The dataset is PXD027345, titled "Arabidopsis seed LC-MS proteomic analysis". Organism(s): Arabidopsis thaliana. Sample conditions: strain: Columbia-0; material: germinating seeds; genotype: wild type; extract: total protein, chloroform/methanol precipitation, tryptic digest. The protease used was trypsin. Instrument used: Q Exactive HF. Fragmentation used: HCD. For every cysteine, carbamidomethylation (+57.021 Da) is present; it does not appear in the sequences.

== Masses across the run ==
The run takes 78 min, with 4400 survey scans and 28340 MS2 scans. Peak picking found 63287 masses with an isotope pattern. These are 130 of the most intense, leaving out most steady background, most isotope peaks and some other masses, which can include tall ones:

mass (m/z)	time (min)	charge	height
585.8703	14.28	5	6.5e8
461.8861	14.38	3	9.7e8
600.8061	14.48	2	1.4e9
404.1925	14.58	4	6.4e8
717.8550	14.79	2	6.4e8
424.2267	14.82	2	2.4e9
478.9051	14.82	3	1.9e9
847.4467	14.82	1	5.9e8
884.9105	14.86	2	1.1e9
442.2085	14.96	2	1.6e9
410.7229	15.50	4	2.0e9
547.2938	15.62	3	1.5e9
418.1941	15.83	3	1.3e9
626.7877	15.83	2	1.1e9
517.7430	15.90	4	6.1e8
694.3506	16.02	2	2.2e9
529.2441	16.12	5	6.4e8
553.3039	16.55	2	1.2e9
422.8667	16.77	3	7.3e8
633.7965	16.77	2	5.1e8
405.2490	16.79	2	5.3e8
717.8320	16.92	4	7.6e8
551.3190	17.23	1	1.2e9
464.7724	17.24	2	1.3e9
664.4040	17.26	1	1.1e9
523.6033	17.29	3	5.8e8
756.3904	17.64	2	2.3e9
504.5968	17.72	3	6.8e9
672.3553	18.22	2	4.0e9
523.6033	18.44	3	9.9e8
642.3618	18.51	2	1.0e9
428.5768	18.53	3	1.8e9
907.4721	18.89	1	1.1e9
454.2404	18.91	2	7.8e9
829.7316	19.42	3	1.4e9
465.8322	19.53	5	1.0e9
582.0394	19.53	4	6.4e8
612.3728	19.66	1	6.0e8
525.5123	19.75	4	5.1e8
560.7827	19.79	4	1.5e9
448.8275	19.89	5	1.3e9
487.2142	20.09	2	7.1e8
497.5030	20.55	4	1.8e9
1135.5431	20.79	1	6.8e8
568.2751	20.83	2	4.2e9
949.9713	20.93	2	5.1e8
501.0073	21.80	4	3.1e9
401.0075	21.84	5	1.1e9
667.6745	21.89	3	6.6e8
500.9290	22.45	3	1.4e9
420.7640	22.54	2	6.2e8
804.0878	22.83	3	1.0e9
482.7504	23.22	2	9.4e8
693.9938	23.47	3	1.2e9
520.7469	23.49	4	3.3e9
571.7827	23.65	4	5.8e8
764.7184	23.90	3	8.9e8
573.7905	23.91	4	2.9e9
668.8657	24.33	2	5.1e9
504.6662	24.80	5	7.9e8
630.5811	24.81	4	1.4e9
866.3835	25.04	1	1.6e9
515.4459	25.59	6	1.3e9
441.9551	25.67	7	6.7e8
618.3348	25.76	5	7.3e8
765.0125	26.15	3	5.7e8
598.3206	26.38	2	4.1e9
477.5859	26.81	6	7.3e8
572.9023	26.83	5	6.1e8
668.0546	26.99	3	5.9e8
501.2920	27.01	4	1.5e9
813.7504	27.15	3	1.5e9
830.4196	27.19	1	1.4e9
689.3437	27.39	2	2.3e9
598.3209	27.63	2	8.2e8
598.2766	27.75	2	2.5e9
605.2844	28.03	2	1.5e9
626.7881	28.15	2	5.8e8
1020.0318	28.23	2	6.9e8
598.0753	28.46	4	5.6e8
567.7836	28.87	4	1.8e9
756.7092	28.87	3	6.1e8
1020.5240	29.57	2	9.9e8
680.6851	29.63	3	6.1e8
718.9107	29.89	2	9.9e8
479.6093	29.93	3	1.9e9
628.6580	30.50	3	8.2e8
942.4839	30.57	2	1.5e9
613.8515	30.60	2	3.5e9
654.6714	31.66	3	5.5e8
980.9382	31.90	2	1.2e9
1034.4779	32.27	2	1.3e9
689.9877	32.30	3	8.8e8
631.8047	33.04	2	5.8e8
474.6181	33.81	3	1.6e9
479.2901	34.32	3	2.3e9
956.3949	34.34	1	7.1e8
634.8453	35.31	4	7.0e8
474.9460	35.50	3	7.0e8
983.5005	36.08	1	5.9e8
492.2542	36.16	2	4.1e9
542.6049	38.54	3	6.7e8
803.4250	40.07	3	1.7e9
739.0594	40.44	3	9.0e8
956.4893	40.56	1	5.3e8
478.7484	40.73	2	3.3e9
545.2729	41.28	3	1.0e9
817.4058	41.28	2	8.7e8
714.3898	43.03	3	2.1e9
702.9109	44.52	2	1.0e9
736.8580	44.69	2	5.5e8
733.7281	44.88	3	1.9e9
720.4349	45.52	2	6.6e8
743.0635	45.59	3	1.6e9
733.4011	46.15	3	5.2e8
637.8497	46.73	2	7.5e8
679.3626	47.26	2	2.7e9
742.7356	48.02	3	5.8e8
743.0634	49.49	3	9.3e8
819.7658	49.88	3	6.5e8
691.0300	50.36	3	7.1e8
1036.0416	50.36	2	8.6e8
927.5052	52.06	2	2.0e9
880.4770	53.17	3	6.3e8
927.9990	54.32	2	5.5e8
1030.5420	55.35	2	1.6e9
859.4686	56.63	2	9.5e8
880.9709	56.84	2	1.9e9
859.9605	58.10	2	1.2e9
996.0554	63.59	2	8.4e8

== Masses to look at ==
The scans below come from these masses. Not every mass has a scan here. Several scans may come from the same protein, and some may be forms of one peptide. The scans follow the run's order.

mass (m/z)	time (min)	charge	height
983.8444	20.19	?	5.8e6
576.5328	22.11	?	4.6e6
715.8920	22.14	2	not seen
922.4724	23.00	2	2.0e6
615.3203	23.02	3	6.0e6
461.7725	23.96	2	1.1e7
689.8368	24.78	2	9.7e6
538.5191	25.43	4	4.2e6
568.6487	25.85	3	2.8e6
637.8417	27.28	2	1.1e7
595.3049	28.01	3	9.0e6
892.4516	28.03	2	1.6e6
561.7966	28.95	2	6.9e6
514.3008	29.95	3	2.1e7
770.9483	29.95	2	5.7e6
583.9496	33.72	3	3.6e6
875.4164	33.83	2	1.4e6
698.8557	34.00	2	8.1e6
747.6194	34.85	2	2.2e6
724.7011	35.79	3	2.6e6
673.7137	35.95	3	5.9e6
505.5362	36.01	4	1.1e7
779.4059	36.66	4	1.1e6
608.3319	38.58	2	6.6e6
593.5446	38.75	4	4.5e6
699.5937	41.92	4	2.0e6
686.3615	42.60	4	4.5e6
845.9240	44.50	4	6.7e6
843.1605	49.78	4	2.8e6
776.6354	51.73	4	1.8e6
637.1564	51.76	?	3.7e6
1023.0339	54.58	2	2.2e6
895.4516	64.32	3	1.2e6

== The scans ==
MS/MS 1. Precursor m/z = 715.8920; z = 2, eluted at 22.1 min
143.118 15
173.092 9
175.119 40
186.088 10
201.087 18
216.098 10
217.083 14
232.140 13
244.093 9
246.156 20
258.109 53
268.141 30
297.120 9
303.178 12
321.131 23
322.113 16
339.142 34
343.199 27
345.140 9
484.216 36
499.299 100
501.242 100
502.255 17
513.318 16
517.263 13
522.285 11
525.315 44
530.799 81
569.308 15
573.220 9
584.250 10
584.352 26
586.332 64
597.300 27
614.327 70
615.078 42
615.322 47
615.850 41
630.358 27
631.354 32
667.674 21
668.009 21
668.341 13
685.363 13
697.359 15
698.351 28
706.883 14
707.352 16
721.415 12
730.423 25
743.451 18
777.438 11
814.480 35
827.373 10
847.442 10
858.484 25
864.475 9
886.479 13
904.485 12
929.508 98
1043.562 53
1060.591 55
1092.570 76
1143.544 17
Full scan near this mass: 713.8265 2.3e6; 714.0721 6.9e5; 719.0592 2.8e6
Peak identities: 175.119 is y1; 777.438 is y6; 864.475 is y7; 1060.591 is y9; 530.799 is y9^2+; 615.850 is y11^2+; 201.087 is b2; 258.109 is b3; 847.442 is y7-NH3; 1043.562 is y9-NH3; 522.285 is y9-NH3^2+; 173.092 is a2; 706.883 is prec-H2O^2+
Suggested sequence: AEGIPVSPYSVRR (very high, 99%)
Likely interfering peptide: SNHYDALLAAEAR, charge 2, m/z 715.86; its peaks: 246.156 is y2; 339.142 is b3; 630.358 is y6; 814.480 is y8; 929.508 is y9; 1092.570 is y10

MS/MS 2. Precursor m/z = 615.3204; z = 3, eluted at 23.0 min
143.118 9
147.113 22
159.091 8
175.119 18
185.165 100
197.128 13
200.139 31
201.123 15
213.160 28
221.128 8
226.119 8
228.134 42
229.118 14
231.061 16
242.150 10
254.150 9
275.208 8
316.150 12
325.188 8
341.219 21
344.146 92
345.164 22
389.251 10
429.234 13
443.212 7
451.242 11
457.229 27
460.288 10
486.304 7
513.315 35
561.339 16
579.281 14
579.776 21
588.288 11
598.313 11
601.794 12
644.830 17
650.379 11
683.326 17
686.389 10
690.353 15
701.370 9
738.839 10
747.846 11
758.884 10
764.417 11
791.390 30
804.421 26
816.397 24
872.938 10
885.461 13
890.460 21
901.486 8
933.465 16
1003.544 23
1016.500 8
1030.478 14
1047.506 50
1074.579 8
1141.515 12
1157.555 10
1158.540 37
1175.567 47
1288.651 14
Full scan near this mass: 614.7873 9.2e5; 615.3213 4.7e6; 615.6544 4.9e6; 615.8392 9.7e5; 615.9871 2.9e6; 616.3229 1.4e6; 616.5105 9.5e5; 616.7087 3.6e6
Peak identities: 147.113 is y1; 275.208 is y2; 389.251 is y3; 460.288 is y4; 561.339 is y5; 804.421 is y7; 933.465 is y8; 1047.506 is y9; 1175.567 is y10; 588.288 is y10^2+; 1288.651 is y11; 644.830 is y11^2+; 701.370 is y12^2+; 758.884 is y13^2+; 816.397 is y14^2+; 872.938 is y15^2+; 213.160 is b2; 443.212 is b4; 1030.478 is y9-NH3; 1157.555 is y10-H2O; 1158.540 is y10-NH3; 579.281 is y10-H2O^2+; 579.776 is y10-NH3^2+; 185.165 is a2; 201.123 is int(LD-CO); 229.118 is int(LD); 231.061 is int(DD); 242.150 is int(IQ); 344.146 is int(LDD); 457.229 is int(LDDL)
Suggested sequence: VLDDLIQNENETANKK (very high, 99%)

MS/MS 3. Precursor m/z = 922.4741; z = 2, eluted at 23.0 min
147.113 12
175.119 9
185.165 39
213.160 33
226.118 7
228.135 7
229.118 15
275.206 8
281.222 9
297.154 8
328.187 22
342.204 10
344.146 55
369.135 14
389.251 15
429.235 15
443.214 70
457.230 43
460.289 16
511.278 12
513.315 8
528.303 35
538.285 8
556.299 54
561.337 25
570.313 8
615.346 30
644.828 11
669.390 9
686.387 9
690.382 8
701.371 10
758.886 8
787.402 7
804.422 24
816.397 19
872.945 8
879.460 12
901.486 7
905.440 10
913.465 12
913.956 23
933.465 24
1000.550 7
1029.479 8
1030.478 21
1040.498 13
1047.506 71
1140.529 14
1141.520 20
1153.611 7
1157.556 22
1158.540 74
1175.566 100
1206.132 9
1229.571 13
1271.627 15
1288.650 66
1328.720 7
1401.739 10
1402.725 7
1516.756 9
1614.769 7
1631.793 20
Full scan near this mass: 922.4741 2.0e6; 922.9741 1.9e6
Same neutral mass as scan 2, in a different charge state and at about the same time. The peaks in common include scan 2's y9, y10, y11, y11^2+, y12^2+, y13^2+, y14^2+ and y15^2+.
Peak identities: 147.113 is y1; 275.206 is y2; 389.251 is y3; 460.289 is y4; 561.337 is y5; 690.382 is y6; 804.422 is y7; 933.465 is y8; 1047.506 is y9; 1175.566 is y10; 1288.650 is y11; 644.828 is y11^2+; 1401.739 is y12; 701.371 is y12^2+; 1516.756 is y13; 758.886 is y13^2+; 1631.793 is y14; 816.397 is y14^2+; 872.945 is y15^2+; 213.160 is b2; 328.187 is b3; 443.214 is b4; 556.299 is b5; 787.402 is y7-NH3; 1030.478 is y9-NH3; 1157.556 is y10-H2O; 1158.540 is y10-NH3; 1271.627 is y11-NH3; 1614.769 is y14-NH3; 538.285 is b5-H2O; 185.165 is a2; 528.303 is a5; 913.465 is prec-H2O^2+; 913.956 is prec-NH3^2+; 229.118 is int(LD); 342.204 is int(DLI); 344.146 is int(LDD); 457.230 is int(LDDL)
Suggested sequence: VLDDLIQNENETANKK (very high, 99%)

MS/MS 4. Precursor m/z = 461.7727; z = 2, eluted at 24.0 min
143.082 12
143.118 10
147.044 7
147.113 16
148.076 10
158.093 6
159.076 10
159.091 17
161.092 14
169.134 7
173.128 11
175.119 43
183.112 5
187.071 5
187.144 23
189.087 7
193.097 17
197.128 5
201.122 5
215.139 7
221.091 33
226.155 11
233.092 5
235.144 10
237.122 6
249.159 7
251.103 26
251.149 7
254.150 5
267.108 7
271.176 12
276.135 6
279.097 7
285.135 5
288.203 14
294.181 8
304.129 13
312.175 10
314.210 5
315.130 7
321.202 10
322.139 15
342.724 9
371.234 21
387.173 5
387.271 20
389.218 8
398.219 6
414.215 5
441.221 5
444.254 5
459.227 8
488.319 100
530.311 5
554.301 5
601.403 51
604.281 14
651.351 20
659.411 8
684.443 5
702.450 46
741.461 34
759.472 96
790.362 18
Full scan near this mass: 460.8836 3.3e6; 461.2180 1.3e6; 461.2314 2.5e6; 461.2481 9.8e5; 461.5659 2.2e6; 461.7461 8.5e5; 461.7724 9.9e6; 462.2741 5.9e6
Peak identities: 175.119 is y1; 288.203 is y2; 387.271 is y3; 488.319 is y4; 601.403 is y5; 702.450 is y6; 759.472 is y7; 221.091 is b2; 322.139 is b3; 158.093 is y1-NH3; 271.176 is y2-NH3; 684.443 is y6-H2O; 342.724 is y6-H2O^2+; 741.461 is y7-H2O; 371.234 is y7-H2O^2+; 304.129 is b3-H2O; 193.097 is a2; 159.076 is int(GT); 173.128 is int(TV-CO); 183.112 is int(TV-H2O); 187.144 is int(TL-CO); 197.128 is int(TL-H2O); 201.122 is int(TV); 215.139 is int(TL)
Suggested sequence: YGTLTVLR (very high, 99%)

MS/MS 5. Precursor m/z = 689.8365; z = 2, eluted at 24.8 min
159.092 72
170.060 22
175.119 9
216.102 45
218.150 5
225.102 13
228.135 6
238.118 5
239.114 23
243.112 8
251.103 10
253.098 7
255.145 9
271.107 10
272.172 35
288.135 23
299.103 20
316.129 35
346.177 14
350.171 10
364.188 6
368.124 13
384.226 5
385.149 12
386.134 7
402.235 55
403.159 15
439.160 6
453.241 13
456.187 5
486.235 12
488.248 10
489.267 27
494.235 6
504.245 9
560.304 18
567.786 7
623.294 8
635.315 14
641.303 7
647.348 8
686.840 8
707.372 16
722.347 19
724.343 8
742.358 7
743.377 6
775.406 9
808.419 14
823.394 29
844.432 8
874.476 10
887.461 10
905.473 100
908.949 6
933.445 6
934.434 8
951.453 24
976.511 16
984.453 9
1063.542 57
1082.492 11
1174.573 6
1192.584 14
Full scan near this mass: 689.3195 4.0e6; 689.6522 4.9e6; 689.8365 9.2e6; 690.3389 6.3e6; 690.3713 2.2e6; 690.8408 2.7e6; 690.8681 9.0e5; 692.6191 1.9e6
Peak identities: 218.150 is y2; 402.235 is y4; 489.267 is y5; 560.304 is y6; 707.372 is y7; 808.419 is y8; 905.473 is y9; 453.241 is y9^2+; 976.511 is y10; 1063.542 is y11; 1192.584 is y12; 316.129 is b2; 403.159 is b3; 384.226 is y4-H2O; 887.461 is y9-H2O; 1174.573 is y12-H2O; 385.149 is b3-H2O; 456.187 is b4-H2O; 288.135 is a2; 346.177 is int(PTF); 504.245 is int(PTFAS); 159.092 is immonium W
Suggested sequence: WESAPTFASPSAK (very high, 99%)

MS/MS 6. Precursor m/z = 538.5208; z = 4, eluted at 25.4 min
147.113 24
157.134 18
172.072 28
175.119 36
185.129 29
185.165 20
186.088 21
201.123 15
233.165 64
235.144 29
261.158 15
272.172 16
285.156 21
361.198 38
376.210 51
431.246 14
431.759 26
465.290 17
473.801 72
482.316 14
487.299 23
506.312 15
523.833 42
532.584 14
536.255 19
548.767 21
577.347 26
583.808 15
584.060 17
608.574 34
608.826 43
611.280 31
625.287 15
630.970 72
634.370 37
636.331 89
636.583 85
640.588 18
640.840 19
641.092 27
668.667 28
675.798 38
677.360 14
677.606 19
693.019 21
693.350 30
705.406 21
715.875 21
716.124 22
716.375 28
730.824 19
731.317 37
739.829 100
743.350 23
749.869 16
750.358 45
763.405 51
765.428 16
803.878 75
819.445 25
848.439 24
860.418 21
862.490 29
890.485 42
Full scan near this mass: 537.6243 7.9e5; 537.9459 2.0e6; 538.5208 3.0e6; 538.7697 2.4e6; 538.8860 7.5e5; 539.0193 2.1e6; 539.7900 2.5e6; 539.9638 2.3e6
Peak identities: 175.119 is y1; 361.198 is y2; 611.280 is y9^2+; 675.798 is y10^2+; 739.829 is y11^2+; 803.878 is y12^2+; 536.255 is y12^3+; 860.418 is y13^2+; 630.970 is y15^3+; 668.667 is y16^3+; 261.158 is b2; 730.824 is y11-H2O^2+; 731.317 is y11-NH3^2+; 233.165 is a2; 285.156 is int(LGN)
Suggested sequence: FLGNLKQETEEERSEWR (high, 95%)

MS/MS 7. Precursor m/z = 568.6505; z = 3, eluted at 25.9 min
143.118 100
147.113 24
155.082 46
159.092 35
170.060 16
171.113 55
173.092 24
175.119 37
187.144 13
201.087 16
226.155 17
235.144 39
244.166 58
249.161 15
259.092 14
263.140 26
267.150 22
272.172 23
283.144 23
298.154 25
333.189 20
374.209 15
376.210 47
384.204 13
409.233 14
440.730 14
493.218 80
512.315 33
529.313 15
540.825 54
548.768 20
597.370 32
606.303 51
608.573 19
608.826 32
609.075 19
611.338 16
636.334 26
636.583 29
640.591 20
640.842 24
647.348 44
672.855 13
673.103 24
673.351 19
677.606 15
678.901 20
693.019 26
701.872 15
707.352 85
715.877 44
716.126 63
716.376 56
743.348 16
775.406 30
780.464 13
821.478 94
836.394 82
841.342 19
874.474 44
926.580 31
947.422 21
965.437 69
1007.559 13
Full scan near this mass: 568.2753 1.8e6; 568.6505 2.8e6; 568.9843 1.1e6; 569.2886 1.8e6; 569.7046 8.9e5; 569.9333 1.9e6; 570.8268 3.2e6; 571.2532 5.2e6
Peak identities: 147.113 is y1; 244.166 is y2; 926.580 is y8; 512.315 is y9^2+; 540.825 is y10^2+; 597.370 is y11^2+; 678.901 is y12^2+; 201.087 is b2; 226.155 is y2-H2O; 173.092 is a2
Suggested sequence: EAFYLGPPTKDKLPK (very high, 99%)

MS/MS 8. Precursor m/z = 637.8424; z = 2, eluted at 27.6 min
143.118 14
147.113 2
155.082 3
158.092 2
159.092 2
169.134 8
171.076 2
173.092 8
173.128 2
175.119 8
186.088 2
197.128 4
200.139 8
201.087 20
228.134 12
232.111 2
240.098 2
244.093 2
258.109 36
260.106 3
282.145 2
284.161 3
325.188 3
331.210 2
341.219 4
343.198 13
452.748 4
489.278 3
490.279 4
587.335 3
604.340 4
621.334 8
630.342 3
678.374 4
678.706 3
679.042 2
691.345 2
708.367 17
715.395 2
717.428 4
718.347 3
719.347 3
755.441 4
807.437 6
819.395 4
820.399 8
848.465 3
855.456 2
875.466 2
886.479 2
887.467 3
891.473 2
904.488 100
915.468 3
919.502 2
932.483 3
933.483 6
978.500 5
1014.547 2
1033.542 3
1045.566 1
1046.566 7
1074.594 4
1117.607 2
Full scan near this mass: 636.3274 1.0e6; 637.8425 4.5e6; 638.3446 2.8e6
Compared with scan 1, the neutral mass is about 156.10 Da lighter. The peaks in common include that scan's b2, b3 and y1. Moved by the same mass, divided by the ion's charge: scan 1's y6 to 621.334 (y5 here), y7 to 708.367 (y6 here), y9 to 904.488 (y8 here), y9^2+ to 452.748 (y8^2+ here).
Peak identities: 175.119 is y1; 621.334 is y5; 708.367 is y6; 807.437 is y7; 904.488 is y8; 452.748 is y8^2+; 1074.594 is y10; 201.087 is b2; 258.109 is b3; 158.092 is y1-NH3; 691.345 is y6-NH3; 886.479 is y8-H2O; 887.467 is y8-NH3; 240.098 is b3-H2O; 173.092 is a2; 169.134 is int(PV-CO); 197.128 is int(PV); 284.161 is int(PVS)
Suggested sequence: AEGIPVSPYSVR (very high, 99%)

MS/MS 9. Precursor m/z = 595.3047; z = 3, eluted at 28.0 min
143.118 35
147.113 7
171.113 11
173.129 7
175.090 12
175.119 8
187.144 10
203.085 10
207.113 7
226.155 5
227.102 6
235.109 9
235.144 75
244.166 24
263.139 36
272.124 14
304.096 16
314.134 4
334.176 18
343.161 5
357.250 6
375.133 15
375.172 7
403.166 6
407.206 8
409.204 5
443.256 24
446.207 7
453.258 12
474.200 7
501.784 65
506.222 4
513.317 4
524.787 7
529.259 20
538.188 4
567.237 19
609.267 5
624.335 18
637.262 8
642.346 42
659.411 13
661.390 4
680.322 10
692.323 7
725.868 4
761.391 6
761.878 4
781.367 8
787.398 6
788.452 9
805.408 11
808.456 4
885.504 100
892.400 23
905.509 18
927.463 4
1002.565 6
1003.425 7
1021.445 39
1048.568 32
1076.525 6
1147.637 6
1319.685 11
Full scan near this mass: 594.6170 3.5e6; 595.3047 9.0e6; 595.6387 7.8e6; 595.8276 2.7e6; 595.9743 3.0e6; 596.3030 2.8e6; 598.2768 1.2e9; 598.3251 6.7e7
Peak identities: 147.113 is y1; 244.166 is y2; 357.250 is y3; 659.411 is y6; 788.452 is y7; 885.504 is y8; 443.256 is y8^2+; 1048.568 is y9; 524.787 is y9^2+; 1147.637 is y10; 1319.685 is y12; 725.868 is y13^2+; 761.391 is y14^2+; 263.139 is b2; 334.176 is b3; 637.262 is b6; 226.155 is y2-H2O; 235.144 is a2; 609.267 is a6; 175.090 is int(AM-CO); 203.085 is int(AM); 207.113 is int(YA-CO); 227.102 is int(PE); 235.109 is int(YA); 272.124 is int(GDV); 304.096 is int(MGD); 314.134 is int(PES); 375.133 is int(AMGD); 403.166 is int(MGDV); 529.259 is int(PESSK); 642.346 is int(PESSKL)
Suggested sequence: VYAMGDVYPESSKLPK (very high, 99%)
Likely interfering peptide: TSPPFGIVSGTK, charge 2, m/z 595.83; its peaks: 661.390 is y7; 808.456 is y8; 905.509 is y9; 1002.565 is y10

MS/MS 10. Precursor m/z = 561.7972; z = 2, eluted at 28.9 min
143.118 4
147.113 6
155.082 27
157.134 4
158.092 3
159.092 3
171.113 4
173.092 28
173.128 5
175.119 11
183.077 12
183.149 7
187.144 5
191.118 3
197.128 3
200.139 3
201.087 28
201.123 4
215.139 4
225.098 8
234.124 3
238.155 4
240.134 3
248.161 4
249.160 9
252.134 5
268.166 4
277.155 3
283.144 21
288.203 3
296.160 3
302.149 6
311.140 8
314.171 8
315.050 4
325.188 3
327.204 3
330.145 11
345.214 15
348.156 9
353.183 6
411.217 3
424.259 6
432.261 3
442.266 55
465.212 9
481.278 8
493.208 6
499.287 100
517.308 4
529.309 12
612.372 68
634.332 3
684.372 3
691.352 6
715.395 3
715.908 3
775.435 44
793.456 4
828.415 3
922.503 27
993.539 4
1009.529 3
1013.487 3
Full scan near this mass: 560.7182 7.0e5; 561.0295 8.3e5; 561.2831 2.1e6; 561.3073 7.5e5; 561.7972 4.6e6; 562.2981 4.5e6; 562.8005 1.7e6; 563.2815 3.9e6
Peak identities: 147.113 is y1; 248.161 is y2; 345.214 is y3; 442.266 is y4; 499.287 is y5; 612.372 is y6; 775.435 is y7; 922.503 is y8; 993.539 is y9; 201.087 is b2; 348.156 is b3; 327.204 is y3-H2O; 424.259 is y4-H2O; 481.278 is y5-H2O; 183.077 is b2-H2O; 330.145 is b3-H2O; 493.208 is b4-H2O; 173.092 is a2; 143.118 is int(LG-CO); 155.082 is int(GP); 171.113 is int(LG); 249.160 is int(YL-CO); 252.134 is int(GPP); 268.166 is int(LGP); 277.155 is int(YL); 283.144 is int(FY-CO); 296.160 is int(PPT); 311.140 is int(FY); 353.183 is int(GPPT)
Suggested sequence: EAFYLGPPTK (very high, 99%)

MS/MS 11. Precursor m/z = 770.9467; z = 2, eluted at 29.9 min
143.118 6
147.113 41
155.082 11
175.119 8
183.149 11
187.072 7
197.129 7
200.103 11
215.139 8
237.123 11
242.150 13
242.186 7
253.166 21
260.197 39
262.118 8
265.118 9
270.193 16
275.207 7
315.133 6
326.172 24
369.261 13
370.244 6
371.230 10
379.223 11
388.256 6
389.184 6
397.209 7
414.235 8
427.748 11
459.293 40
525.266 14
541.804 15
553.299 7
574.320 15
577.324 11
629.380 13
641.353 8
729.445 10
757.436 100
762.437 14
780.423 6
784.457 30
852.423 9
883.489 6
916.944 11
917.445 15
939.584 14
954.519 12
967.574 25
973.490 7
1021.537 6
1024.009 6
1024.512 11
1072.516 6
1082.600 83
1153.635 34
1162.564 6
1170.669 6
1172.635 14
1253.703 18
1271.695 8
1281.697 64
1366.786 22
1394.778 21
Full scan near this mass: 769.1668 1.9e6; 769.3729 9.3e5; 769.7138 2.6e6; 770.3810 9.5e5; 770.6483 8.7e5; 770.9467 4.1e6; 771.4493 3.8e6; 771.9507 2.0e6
Peak identities: 147.113 is y1; 260.197 is y2; 388.256 is y3; 459.293 is y4; 574.320 is y5; 784.457 is y7; 1172.635 is y10; 1271.695 is y11; 270.193 is b2; 369.261 is b3; 629.380 is b5; 757.436 is b6; 379.223 is b6^2+; 427.748 is b7^2+; 967.574 is b8; 1082.600 is b9; 541.804 is b9^2+; 1153.635 is b10; 577.324 is b10^2+; 1281.697 is b11; 641.353 is b11^2+; 1394.778 is b12; 242.186 is y2-H2O; 370.244 is y3-H2O; 371.230 is y3-NH3; 253.166 is b2-NH3; 729.445 is a6; 939.584 is a8; 1253.703 is a11; 1366.786 is a12; 762.437 is prec-NH3^2+; 187.072 is int(DA); 197.129 is int(VP); 200.103 is int(AQ); 242.150 is int(QL); 315.133 is int(DAQ); 326.172 is int(PID); 389.184 is int(PYQ); 397.209 is int(PIDA); 525.266 is int(PIDAQ)
Suggested sequence: IRVPYQPIDAQLK (very high, 99%)

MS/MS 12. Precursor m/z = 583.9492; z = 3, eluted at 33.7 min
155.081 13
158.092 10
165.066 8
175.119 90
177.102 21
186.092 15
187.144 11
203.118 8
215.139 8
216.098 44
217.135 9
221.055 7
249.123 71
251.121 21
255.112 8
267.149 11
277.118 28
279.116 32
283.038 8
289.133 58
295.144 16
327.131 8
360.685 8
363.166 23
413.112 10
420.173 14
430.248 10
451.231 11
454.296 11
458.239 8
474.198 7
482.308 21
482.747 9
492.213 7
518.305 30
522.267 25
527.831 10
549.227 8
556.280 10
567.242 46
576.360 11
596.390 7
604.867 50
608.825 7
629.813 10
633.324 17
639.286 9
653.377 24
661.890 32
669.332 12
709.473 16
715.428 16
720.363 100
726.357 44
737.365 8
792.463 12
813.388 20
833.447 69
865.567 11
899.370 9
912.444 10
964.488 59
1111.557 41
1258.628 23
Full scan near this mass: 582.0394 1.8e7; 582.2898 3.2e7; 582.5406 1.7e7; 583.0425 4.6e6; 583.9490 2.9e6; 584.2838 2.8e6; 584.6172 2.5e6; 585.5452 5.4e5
Peak identities: 175.119 is y1; 518.305 is y4; 720.363 is y6; 360.685 is y6^2+; 833.447 is y7; 964.488 is y8; 482.747 is y8^2+; 1111.557 is y9; 556.280 is y9^2+; 1258.628 is y10; 629.813 is y10^2+; 737.365 is y12^2+; 277.118 is b2; 492.213 is b4; 158.092 is y1-NH3; 474.198 is b4-H2O; 899.370 is b7-H2O; 249.123 is a2; 216.098 is int(SQ); 251.121 is int(FM-CO); 267.149 is int(FF-CO); 279.116 is int(FM); 295.144 is int(FF); 363.166 is int(SQF)
Suggested sequence: FESQFFMISDTNKR (very high, 99%)

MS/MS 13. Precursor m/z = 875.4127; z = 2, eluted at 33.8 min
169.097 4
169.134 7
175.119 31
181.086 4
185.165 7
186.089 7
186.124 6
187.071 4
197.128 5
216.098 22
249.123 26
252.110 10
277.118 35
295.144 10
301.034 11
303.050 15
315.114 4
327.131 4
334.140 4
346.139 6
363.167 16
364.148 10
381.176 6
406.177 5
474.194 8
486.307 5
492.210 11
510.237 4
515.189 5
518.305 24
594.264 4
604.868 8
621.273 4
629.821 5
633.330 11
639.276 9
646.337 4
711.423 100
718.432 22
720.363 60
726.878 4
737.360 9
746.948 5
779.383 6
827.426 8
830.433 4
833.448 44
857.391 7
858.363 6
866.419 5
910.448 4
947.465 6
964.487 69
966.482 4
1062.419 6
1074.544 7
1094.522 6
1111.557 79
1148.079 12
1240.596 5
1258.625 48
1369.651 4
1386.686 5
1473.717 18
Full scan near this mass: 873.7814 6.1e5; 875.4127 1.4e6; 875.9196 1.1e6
The same neutral mass as scan 12, in a different charge state and at about the same time. The peaks in common include scan 12's y4, y6, y7, y8, y9, y10, y10^2+ and y12^2+.
Peak identities: 175.119 is y1; 518.305 is y4; 633.330 is y5; 720.363 is y6; 833.448 is y7; 964.487 is y8; 1111.557 is y9; 1258.625 is y10; 629.821 is y10^2+; 1386.686 is y11; 1473.717 is y12; 737.360 is y12^2+; 277.118 is b2; 364.148 is b3; 492.210 is b4; 639.276 is b5; 947.465 is y8-NH3; 1094.522 is y9-NH3; 1369.651 is y11-NH3; 346.139 is b3-H2O; 474.194 is b4-H2O; 621.273 is b5-H2O; 249.123 is a2; 866.419 is prec-H2O^2+; 216.098 is int(SQ); 295.144 is int(FF); 363.167 is int(SQF); 510.237 is int(SQFF)
Suggested sequence: FESQFFMISDTNKR (high, 90%)

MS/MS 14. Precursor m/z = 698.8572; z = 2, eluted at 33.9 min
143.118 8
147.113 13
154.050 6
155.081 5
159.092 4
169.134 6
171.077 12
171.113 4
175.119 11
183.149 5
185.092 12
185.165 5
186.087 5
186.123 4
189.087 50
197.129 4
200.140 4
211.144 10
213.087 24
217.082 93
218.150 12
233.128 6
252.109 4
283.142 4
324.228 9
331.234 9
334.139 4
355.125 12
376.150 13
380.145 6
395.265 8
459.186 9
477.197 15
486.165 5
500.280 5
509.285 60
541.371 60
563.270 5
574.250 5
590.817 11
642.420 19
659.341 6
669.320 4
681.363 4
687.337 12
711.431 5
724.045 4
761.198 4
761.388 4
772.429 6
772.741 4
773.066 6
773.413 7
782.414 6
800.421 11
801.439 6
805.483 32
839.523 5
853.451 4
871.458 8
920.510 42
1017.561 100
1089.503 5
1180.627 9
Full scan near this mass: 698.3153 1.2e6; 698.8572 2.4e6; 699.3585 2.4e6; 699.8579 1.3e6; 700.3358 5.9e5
Peak identities: 147.113 is y1; 218.150 is y2; 331.234 is y3; 541.371 is y5; 642.420 is y6; 805.483 is y7; 920.510 is y8; 1017.561 is y9; 509.285 is y9^2+; 1180.627 is y10; 590.817 is y10^2+; 217.082 is b2; 380.145 is b3; 477.197 is b4; 200.140 is y2-H2O; 500.280 is y9-H2O^2+; 459.186 is b4-H2O; 189.087 is a2; 183.149 is int(PL-CO); 185.092 is int(PD-CO); 211.144 is int(PL); 213.087 is int(PD); 324.228 is int(PLL); 376.150 is int(YPD); 395.265 is int(PLLA); 574.250 is int(PDYTP); 687.337 is int(PDYTPL)
Suggested sequence: SEYPDYTPLLAK (very high, 99%)

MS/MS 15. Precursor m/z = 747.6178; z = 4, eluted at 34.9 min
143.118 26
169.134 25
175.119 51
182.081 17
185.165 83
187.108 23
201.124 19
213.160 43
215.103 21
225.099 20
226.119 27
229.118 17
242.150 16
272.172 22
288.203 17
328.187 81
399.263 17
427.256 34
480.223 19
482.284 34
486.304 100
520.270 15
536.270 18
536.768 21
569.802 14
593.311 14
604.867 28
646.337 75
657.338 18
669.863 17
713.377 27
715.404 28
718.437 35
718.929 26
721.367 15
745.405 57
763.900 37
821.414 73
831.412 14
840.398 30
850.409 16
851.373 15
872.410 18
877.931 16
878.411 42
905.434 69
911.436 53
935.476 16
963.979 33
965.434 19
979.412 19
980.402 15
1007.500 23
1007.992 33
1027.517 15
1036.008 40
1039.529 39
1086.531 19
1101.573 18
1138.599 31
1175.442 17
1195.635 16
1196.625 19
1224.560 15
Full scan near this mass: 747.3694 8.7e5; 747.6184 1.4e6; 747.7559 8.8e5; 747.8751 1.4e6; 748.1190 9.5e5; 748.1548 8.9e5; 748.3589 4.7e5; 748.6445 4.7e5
Peak identities: 175.119 is y1; 288.203 is y2; 482.284 is y4; 840.398 is y7; 911.436 is y8; 1039.529 is y9; 520.270 is y9^2+; 1138.599 is y10; 569.802 is y10^2+; 669.863 is y12^2+; 713.377 is y13^2+; 763.900 is y14^2+; 821.414 is y15^2+; 935.476 is y17^2+; 963.979 is y18^2+; 1007.500 is y19^2+; 1036.008 is y20^2+; 1086.531 is y21^2+; 213.160 is b2; 328.187 is b3; 427.256 is b4; 185.165 is a2; 399.263 is a4; 187.108 is int(DV-CO); 201.124 is int(TV); 215.103 is int(DV); 229.118 is int(LD)
Suggested sequence: VLDVIDCTGSGDIDTSTVVKANEDGHIR selected as M+1 (very high, 99%)

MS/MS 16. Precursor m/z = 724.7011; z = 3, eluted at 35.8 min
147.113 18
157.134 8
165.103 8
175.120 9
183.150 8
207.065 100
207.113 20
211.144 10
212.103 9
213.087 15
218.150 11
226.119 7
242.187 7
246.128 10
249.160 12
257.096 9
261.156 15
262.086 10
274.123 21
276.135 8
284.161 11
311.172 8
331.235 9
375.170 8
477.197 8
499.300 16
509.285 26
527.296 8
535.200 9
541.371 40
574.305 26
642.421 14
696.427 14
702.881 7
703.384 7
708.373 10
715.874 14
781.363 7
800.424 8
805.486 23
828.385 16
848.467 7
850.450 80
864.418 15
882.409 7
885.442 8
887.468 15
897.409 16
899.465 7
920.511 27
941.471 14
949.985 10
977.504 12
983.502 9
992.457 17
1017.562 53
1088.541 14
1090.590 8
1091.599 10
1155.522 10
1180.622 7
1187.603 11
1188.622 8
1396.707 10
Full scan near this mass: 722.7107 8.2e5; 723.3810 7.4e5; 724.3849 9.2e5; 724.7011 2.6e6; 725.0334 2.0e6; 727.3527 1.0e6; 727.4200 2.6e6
Relative to scan 14, this peptide measures about 775.38 Da heavier. The peaks in common include that scan's y3, y5, y6, y7, y8, y9, y9^2+ and y10. Moved by the same mass: scan 14's b2 to 992.457 (b8 here), b3 to 1155.522 (b9 here).
Peak identities: 147.113 is y1; 218.150 is y2; 331.235 is y3; 541.371 is y5; 642.421 is y6; 805.486 is y7; 920.511 is y8; 1017.562 is y9; 509.285 is y9^2+; 1180.622 is y10; 1396.707 is y12; 899.465 is y15^2+; 949.985 is y16^2+; 274.123 is b2; 375.170 is b3; 535.200 is b4; 992.457 is b8; 1155.522 is b9; 941.471 is y16-NH3^2+; 246.128 is a2; 477.197 is int(SEYP)
Suggested sequence: LCTCLKSEYPDYTPLLAK (very high, 99%)

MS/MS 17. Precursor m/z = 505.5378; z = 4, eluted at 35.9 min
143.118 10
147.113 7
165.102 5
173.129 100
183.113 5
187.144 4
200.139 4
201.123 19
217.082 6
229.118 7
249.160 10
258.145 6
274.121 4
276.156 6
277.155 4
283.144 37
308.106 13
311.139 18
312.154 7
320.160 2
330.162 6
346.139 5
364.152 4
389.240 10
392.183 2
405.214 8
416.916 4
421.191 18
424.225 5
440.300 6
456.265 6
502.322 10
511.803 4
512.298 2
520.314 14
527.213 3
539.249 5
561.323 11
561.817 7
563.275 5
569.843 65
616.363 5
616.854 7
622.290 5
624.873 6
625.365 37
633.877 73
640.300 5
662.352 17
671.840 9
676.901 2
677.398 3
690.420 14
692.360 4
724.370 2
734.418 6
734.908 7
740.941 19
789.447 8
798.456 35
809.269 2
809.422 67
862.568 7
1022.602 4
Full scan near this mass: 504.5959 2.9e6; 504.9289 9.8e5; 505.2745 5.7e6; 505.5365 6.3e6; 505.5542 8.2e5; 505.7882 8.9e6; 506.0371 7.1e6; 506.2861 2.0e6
Peak identities: 147.113 is y1; 440.300 is y7^2+; 520.314 is y8^2+; 569.843 is y9^2+; 633.877 is y10^2+; 690.420 is y11^2+; 740.941 is y12^2+; 798.456 is y13^2+; 311.139 is b2; 424.225 is b3; 539.249 is b4; 640.300 is b5; 862.568 is y7-NH3; 1022.602 is y8-NH3; 511.803 is y8-NH3^2+; 625.365 is y10-NH3^2+; 789.447 is y13-H2O^2+; 622.290 is b5-H2O; 283.144 is a2; 217.082 is int(DT); 229.118 is int(ID); 249.160 is int(YI-CO); 277.155 is int(YI); 392.183 is int(YID)
Suggested sequence: FYIDTLQVCPLRRPIK (very high, 99%)
Likely interfering peptide: SIFCIIEK, charge 2, m/z 505.27; its peaks: 201.123 is b2; 276.156 is y2; 389.240 is y3; 502.322 is y4; 662.352 is y5; 809.422 is y6

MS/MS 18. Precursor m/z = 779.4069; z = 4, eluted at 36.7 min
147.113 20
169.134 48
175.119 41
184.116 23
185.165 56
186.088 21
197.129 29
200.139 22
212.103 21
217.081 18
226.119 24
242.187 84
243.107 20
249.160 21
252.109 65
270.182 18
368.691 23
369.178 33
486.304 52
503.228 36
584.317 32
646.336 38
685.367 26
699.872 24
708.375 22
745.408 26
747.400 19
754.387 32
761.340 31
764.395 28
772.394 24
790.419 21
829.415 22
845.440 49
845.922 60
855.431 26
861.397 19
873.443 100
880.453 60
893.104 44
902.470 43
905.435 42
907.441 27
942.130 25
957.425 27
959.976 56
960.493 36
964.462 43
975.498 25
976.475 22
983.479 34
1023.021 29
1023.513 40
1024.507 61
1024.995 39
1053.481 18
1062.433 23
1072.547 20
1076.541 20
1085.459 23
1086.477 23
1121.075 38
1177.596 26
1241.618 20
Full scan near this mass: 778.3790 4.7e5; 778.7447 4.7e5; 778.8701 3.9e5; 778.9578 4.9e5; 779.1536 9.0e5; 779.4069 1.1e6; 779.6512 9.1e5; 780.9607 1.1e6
Peak identities: 147.113 is y1; 790.419 is y7; 975.498 is y9; 1076.541 is y10; 1177.596 is y11; 880.453 is y16^2+; 1023.021 is y19^2+; 1072.547 is y20^2+; 1121.075 is y21^2+; 584.317 is b5; 685.367 is b6; 772.394 is b7; 873.443 is b8; 1241.618 is b12; 646.336 is b18^3+; 754.387 is b7-H2O; 855.431 is b8-H2O; 960.493 is b18-NH3^2+; 243.107 is int(GQG); 369.178 is int(PVGD)
Suggested sequence: RALENTSTPVGDLPEDKLTTGQGLMQVDK selected as M+1 (high, 90%)

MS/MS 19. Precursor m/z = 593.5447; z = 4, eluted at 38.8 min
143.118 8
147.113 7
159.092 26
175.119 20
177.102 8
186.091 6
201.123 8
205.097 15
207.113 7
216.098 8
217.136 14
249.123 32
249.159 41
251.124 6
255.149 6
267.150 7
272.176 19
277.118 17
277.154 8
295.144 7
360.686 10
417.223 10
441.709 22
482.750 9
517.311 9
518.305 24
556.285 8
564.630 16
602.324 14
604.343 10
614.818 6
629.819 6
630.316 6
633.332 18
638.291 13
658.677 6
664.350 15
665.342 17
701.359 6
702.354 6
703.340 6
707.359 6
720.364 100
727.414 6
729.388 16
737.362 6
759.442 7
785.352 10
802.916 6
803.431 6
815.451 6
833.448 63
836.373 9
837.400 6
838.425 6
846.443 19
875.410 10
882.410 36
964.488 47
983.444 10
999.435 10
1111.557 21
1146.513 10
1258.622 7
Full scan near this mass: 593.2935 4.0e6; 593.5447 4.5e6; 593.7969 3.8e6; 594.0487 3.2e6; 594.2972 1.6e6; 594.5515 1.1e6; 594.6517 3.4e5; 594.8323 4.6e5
Peak identities: 175.119 is y1; 518.305 is y4; 633.332 is y5; 720.364 is y6; 360.686 is y6^2+; 833.448 is y7; 964.488 is y8; 482.750 is y8^2+; 1111.557 is y9; 556.285 is y9^2+; 1258.622 is y10; 629.819 is y10^2+; 737.362 is y12^2+; 875.410 is y14^2+; 277.154 is b2; 702.354 is y6-H2O; 703.340 is y6-NH3; 249.159 is a2; 201.123 is int(IS); 216.098 is int(SQ); 249.123 is int(FE-CO); 267.150 is int(FF-CO); 277.118 is int(FE); 295.144 is int(FF); 630.316 is y10^2+ 13C
Suggested sequence: IYDTKFESQFFMISDTNKR selected as M+1 (very high, 99%)

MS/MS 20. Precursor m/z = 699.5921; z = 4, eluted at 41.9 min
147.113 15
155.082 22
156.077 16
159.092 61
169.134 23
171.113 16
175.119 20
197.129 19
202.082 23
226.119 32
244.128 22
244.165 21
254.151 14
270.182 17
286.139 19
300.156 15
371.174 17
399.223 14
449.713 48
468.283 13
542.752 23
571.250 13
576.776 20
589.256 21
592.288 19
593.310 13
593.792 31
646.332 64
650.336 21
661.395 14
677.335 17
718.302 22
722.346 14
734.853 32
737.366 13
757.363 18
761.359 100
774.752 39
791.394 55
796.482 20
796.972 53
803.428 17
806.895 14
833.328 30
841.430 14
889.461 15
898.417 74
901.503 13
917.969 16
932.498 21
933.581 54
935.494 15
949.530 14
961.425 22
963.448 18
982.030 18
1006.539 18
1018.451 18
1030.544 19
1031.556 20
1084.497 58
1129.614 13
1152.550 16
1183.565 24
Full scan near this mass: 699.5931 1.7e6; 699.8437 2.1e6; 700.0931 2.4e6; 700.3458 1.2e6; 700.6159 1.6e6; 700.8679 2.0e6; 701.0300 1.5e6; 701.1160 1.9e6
Peak identities: 175.119 is y1; 646.332 is y5; 761.359 is y6; 898.417 is y7; 449.713 is y7^2+; 1084.497 is y8; 542.752 is y8^2+; 1183.565 is y9; 592.288 is y9^2+; 677.335 is y11^2+; 734.853 is y12^2+; 791.394 is y13^2+; 889.461 is y15^2+; 593.310 is y15^3+; 917.969 is y16^2+; 589.256 is b5; 718.302 is b6; 833.328 is b7; 961.425 is b8; 1018.451 is b9; 757.363 is b14^2+; 806.895 is b15^2+; 571.250 is b5-H2O; 155.082 is a2; 169.134 is int(PV-CO); 171.113 is int(AV); 197.129 is int(PV); 244.128 is int(DK); 254.151 is int(GPV); 270.182 is int(AVV); 286.139 is int(DAV); 300.156 is int(IDA); 399.223 is int(VIDA); 159.092 is immonium W
Suggested sequence: [Gln->pyro-Glu]-QADKYEDKGPVIDAVVWHDGEVWR (very high, 99%)

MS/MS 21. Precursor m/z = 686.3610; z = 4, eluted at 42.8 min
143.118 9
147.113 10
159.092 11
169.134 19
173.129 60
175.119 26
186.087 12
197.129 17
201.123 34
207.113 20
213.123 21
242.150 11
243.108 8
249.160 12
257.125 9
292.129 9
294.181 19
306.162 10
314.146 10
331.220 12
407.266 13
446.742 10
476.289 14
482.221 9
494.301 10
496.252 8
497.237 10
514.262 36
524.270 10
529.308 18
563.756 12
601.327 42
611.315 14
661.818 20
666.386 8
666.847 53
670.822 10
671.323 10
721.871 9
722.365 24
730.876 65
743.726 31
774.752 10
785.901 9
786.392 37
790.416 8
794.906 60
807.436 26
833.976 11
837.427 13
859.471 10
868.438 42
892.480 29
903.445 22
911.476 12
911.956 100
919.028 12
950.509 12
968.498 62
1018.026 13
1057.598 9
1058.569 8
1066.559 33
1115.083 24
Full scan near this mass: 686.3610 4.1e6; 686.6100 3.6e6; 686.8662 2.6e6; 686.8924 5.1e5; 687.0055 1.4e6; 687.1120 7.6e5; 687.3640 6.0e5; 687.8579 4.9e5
Peak identities: 175.119 is y1; 331.220 is y2; 601.327 is y10^2+; 666.847 is y11^2+; 730.876 is y12^2+; 794.906 is y13^2+; 868.438 is y14^2+; 911.956 is y15^2+; 968.498 is y16^2+; 1018.026 is y17^2+; 1066.559 is y18^2+; 1115.083 is y19^2+; 743.726 is y19^3+; 201.123 is b2; 514.262 is b5; 611.315 is b6; 807.436 is b8; 837.427 is y7-NH3; 721.871 is y12-H2O^2+; 722.365 is y12-NH3^2+; 785.901 is y13-H2O^2+; 786.392 is y13-NH3^2+; 903.445 is y15-NH3^2+; 496.252 is b5-H2O; 497.237 is b5-NH3; 790.416 is b8-NH3; 173.129 is a2; 169.134 is int(PV-CO); 186.087 is int(AN); 197.129 is int(PV); 243.108 is int(NQ); 257.125 is int(QQ); 294.181 is int(PPV); 314.146 is int(ANQ); 407.266 is int(PPVI); 494.301 is int(PPVIS)
Suggested sequence: TVANQPPVISFQQMSFISGHIERR (very high, 99%)

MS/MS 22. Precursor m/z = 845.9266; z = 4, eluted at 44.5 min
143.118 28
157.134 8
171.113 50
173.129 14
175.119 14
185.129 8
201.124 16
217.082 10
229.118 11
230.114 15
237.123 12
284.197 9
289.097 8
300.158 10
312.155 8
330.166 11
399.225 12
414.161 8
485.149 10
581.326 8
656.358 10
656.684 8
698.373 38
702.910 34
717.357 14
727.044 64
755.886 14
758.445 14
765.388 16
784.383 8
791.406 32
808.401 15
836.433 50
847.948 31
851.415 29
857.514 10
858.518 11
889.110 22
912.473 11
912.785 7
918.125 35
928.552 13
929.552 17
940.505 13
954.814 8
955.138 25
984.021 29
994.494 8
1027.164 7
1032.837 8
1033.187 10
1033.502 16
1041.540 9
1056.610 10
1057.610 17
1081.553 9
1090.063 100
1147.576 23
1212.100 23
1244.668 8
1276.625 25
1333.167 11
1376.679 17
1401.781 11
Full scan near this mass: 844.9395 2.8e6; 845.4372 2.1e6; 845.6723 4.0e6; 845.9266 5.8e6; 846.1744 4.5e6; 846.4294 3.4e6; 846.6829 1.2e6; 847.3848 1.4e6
Peak identities: 175.119 is y1; 581.326 is y9^2+; 698.373 is y11^2+; 755.886 is y12^2+; 791.406 is y13^2+; 847.948 is y14^2+; 940.505 is y16^2+; 984.021 is y17^2+; 656.358 is y17^3+; 1041.540 is y18^2+; 1090.063 is y19^2+; 727.044 is y19^3+; 1147.576 is y20^2+; 765.388 is y20^3+; 1212.100 is y21^2+; 808.401 is y21^3+; 1276.625 is y22^2+; 851.415 is y22^3+; 1333.167 is y23^2+; 889.110 is y23^3+; 1376.679 is y24^2+; 918.125 is y24^3+; 994.494 is y26^3+; 1032.837 is y27^3+; 171.113 is b2; 284.197 is b3; 399.225 is b4; 1081.553 is y19-NH3^2+; 143.118 is a2; 157.134 is int(AL-CO); 173.129 is int(SL-CO); 185.129 is int(AL); 201.124 is int(SL); 217.082 is int(DT); 229.118 is int(LD); 230.114 is int(TQ); 300.158 is int(ALD); 312.155 is int(LDT-H2O); 330.166 is int(LDT)
Suggested sequence: VALDTQSLEEDPDSGKLADFSPLTNYRIER selected as M+1 (very high, 98%)

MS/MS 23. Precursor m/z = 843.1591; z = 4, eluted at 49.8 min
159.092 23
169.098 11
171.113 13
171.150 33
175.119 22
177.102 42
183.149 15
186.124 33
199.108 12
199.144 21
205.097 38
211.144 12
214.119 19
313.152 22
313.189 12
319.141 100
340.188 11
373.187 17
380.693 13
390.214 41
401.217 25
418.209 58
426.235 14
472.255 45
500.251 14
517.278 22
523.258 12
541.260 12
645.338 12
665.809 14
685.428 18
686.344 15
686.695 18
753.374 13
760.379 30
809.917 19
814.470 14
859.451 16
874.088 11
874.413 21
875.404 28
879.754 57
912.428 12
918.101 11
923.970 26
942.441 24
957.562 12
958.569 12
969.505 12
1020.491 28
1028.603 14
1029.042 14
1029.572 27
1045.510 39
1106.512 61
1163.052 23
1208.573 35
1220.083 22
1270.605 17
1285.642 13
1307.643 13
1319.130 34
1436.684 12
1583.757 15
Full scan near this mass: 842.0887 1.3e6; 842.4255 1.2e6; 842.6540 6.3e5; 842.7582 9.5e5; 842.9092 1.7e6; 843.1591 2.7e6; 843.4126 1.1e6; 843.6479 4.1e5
Peak identities: 175.119 is y1; 401.217 is y3; 472.255 is y4; 760.379 is y6; 380.693 is y6^2+; 875.404 is y7; 1045.510 is y9; 523.258 is y9^2+; 1208.573 is y10; 1307.643 is y11; 1436.684 is y12; 1583.757 is y13; 942.441 is y15^2+; 1020.491 is y17^2+; 1106.512 is y19^2+; 1163.052 is y20^2+; 1220.083 is y21^2+; 1270.605 is y22^2+; 1319.130 is y23^2+; 879.754 is y23^3+; 918.101 is y24^3+; 205.097 is b2; 319.141 is b3; 418.209 is b4; 517.278 is b5; 500.251 is b5-NH3; 177.102 is a2; 390.214 is a4; 169.098 is int(AP); 171.113 is int(LG); 171.150 is int(VV-CO); 186.124 is int(NV-CO); 199.108 is int(PT); 199.144 is int(VV); 214.119 is int(NV); 313.152 is int(PTN); 313.189 is int(NVV); 426.235 is int(PTNL)
Suggested sequence: GFNVVVDPTNLGDGVHYFEVYGIDCKAPER selected as M+2 (very high, 98%)

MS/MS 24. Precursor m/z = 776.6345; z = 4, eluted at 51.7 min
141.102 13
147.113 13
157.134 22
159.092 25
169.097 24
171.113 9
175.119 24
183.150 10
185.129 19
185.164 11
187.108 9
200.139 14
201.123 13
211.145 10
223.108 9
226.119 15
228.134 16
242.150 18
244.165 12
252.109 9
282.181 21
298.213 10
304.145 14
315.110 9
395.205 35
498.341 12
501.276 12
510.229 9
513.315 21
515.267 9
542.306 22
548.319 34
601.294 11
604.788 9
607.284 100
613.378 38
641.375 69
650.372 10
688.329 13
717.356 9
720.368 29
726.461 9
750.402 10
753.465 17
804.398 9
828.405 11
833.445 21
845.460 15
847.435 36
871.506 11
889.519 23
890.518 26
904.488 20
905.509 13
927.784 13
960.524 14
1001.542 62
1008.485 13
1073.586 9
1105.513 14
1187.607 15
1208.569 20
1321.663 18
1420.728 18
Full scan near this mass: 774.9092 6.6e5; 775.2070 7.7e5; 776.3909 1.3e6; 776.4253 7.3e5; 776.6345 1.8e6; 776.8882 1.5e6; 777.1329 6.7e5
Peak identities: 175.119 is y1; 395.205 is y3; 510.229 is y4; 607.284 is y5; 304.145 is y5^2+; 720.368 is y6; 833.445 is y7; 904.488 is y8; 1001.542 is y9; 501.276 is y9^2+; 1187.607 is y11; 185.129 is b2; 298.213 is b3; 1208.569 is b11; 604.788 is b11^2+; 1321.663 is b12; 1420.728 is b13; 157.134 is a2; 282.181 is int(PAL)
Suggested sequence: ALIAALEHNCDLVNMSYGEPALLPDYGR selected as M+1 (high, 95%)

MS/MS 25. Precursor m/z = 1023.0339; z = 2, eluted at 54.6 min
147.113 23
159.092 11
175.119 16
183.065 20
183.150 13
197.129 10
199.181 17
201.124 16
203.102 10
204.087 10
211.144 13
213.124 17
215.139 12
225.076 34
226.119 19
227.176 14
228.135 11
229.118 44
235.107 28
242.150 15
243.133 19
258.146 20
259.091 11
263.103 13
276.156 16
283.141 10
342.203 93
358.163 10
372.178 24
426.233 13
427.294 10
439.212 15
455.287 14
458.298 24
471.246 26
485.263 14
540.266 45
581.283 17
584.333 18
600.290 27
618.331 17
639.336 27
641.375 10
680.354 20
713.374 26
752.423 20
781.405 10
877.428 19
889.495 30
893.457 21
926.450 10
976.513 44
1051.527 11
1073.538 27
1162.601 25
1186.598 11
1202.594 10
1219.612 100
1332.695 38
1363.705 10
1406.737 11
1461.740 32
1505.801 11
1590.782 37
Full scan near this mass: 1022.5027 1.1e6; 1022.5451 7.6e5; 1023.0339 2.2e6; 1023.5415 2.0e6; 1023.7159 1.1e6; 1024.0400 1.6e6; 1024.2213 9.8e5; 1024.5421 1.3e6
Peak identities: 147.113 is y1; 276.156 is y2; 540.266 is y4; 639.336 is y5; 752.423 is y6; 976.513 is y8; 1162.601 is y9; 1219.612 is y10; 1332.695 is y11; 1461.740 is y12; 1590.782 is y13; 229.118 is b2; 342.203 is b3; 455.287 is b4; 584.333 is b5; 713.374 is b6; 1406.737 is b12; 1505.801 is b13; 258.146 is y2-H2O; 1202.594 is y10-NH3; 201.124 is a2; 427.294 is a4; 199.181 is int(LL-CO); 215.139 is int(LE-CO); 227.176 is int(LL); 243.133 is int(LE); 259.091 is int(EE); 372.178 is int(LEE); 471.246 is int(DLLE); 485.263 is int(LLEE); 159.092 is immonium W
Suggested sequence: LDLLEEIGWSHLVTYEK (very high, 99%)

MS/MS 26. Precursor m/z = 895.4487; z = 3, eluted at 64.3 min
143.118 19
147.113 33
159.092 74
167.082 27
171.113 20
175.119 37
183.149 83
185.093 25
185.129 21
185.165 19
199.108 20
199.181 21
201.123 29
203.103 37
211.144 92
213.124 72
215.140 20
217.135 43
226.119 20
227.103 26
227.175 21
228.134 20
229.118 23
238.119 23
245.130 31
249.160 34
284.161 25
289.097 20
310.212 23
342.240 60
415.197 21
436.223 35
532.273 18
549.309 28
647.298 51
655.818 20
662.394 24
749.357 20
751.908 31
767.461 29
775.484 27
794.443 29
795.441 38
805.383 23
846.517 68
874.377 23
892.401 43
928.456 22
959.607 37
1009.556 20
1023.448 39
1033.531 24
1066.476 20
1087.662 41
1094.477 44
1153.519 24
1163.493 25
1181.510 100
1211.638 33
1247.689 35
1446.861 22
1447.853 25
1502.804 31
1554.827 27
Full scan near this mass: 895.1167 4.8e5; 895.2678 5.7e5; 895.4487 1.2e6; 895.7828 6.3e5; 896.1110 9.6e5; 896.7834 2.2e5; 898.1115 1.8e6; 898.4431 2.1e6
Peak identities: 147.113 is y1; 436.223 is y4; 549.309 is y5; 662.394 is y6; 775.484 is y7; 846.517 is y8; 959.607 is y9; 1087.662 is y11; 1247.689 is y12; 1502.804 is y15; 751.908 is y15^2+; 201.123 is b3^2+; 532.273 is b4; 647.298 is b5; 805.383 is b7; 892.401 is b8; 1023.448 is b9; 1094.477 is b10; 1181.510 is b11; 874.377 is b8-H2O; 1163.493 is b11-H2O; 1153.519 is a11; 289.097 is int(ACG)
Suggested sequence: RMLMN[Deamidated]GTSMASPSACGAIALLLSAMK selected as M+1 (high, 90%)

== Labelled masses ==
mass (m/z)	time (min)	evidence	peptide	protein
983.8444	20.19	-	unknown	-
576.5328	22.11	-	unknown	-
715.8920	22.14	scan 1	AEGIPVSPYSVRR	TPP2
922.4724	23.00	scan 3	VLDDLIQNENETANKK	TPP2
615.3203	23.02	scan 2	VLDDLIQNENETANKK	TPP2
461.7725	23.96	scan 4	YGTLTVLR	TPP2
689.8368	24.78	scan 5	WESAPTFASPSAK	TPP2
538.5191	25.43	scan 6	FLGNLKQETEEERSEWR	TPP2
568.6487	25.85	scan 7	EAFYLGPPTKDKLPK	TPP2
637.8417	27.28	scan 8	AEGIPVSPYSVR	TPP2
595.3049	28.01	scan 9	VYAMGDVYPESSKLPK	TPP2
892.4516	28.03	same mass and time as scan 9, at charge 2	VYAMGDVYPESSKLPK	TPP2
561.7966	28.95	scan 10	EAFYLGPPTK	TPP2
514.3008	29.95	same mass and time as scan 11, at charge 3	IRVPYQPIDAQLK	TPP2
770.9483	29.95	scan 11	IRVPYQPIDAQLK	TPP2
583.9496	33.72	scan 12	FESQFFMISDTNKR	TPP2
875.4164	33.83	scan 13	FESQFFMISDTNKR	TPP2
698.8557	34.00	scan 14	SEYPDYTPLLAK	TPP2
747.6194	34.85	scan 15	VLDVIDCTGSGDIDTSTVVKANEDGHIR selected as M+1	TPP2
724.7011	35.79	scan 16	LCTCLKSEYPDYTPLLAK	TPP2
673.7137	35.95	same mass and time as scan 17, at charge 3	FYIDTLQVCPLRRPIK	TPP2
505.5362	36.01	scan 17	FYIDTLQVCPLRRPIK	TPP2
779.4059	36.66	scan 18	RALENTSTPVGDLPEDKLTTGQGLMQVDK selected as M+1	TPP2
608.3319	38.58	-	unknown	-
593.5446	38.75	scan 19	IYDTKFESQFFMISDTNKR selected as M+1	TPP2
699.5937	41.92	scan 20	[Gln->pyro-Glu]-QADKYEDKGPVIDAVVWHDGEVWR	TPP2
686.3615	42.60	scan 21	TVANQPPVISFQQMSFISGHIERR	TPP2
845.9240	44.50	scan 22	VALDTQSLEEDPDSGKLADFSPLTNYRIER selected as M+1	TPP2
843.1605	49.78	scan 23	GFNVVVDPTNLGDGVHYFEVYGIDCKAPER selected as M+2	TPP2
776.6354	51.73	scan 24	ALIAALEHNCDLVNMSYGEPALLPDYGR selected as M+1	TPP2
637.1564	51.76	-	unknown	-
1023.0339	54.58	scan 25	LDLLEEIGWSHLVTYEK	TPP2
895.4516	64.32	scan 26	RMLMN[Deamidated]GTSMASPSACGAIALLLSAMK selected as M+1	TPP2

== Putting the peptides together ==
- Scans 1, 2, 3, 4, 5, 6, 7, 8, 9, 10, 11, 12, 13, 14, 15, 16, 17, 18, 19, 20, 21, 22, 23, 24, 25 and 26: 24 peptides of Tripeptidyl-peptidase 2 (TPP2, F4JVN6). These scans cover residues 165-192, 286-339, 421-448, 551-617, 713-742, 757-780, 806-834, 913-925, 968-1002, 1065-1079, 1155-1171, 1173-1190, 1309-1316, 1329-1344 and 1350-1366 of its 1380 residues.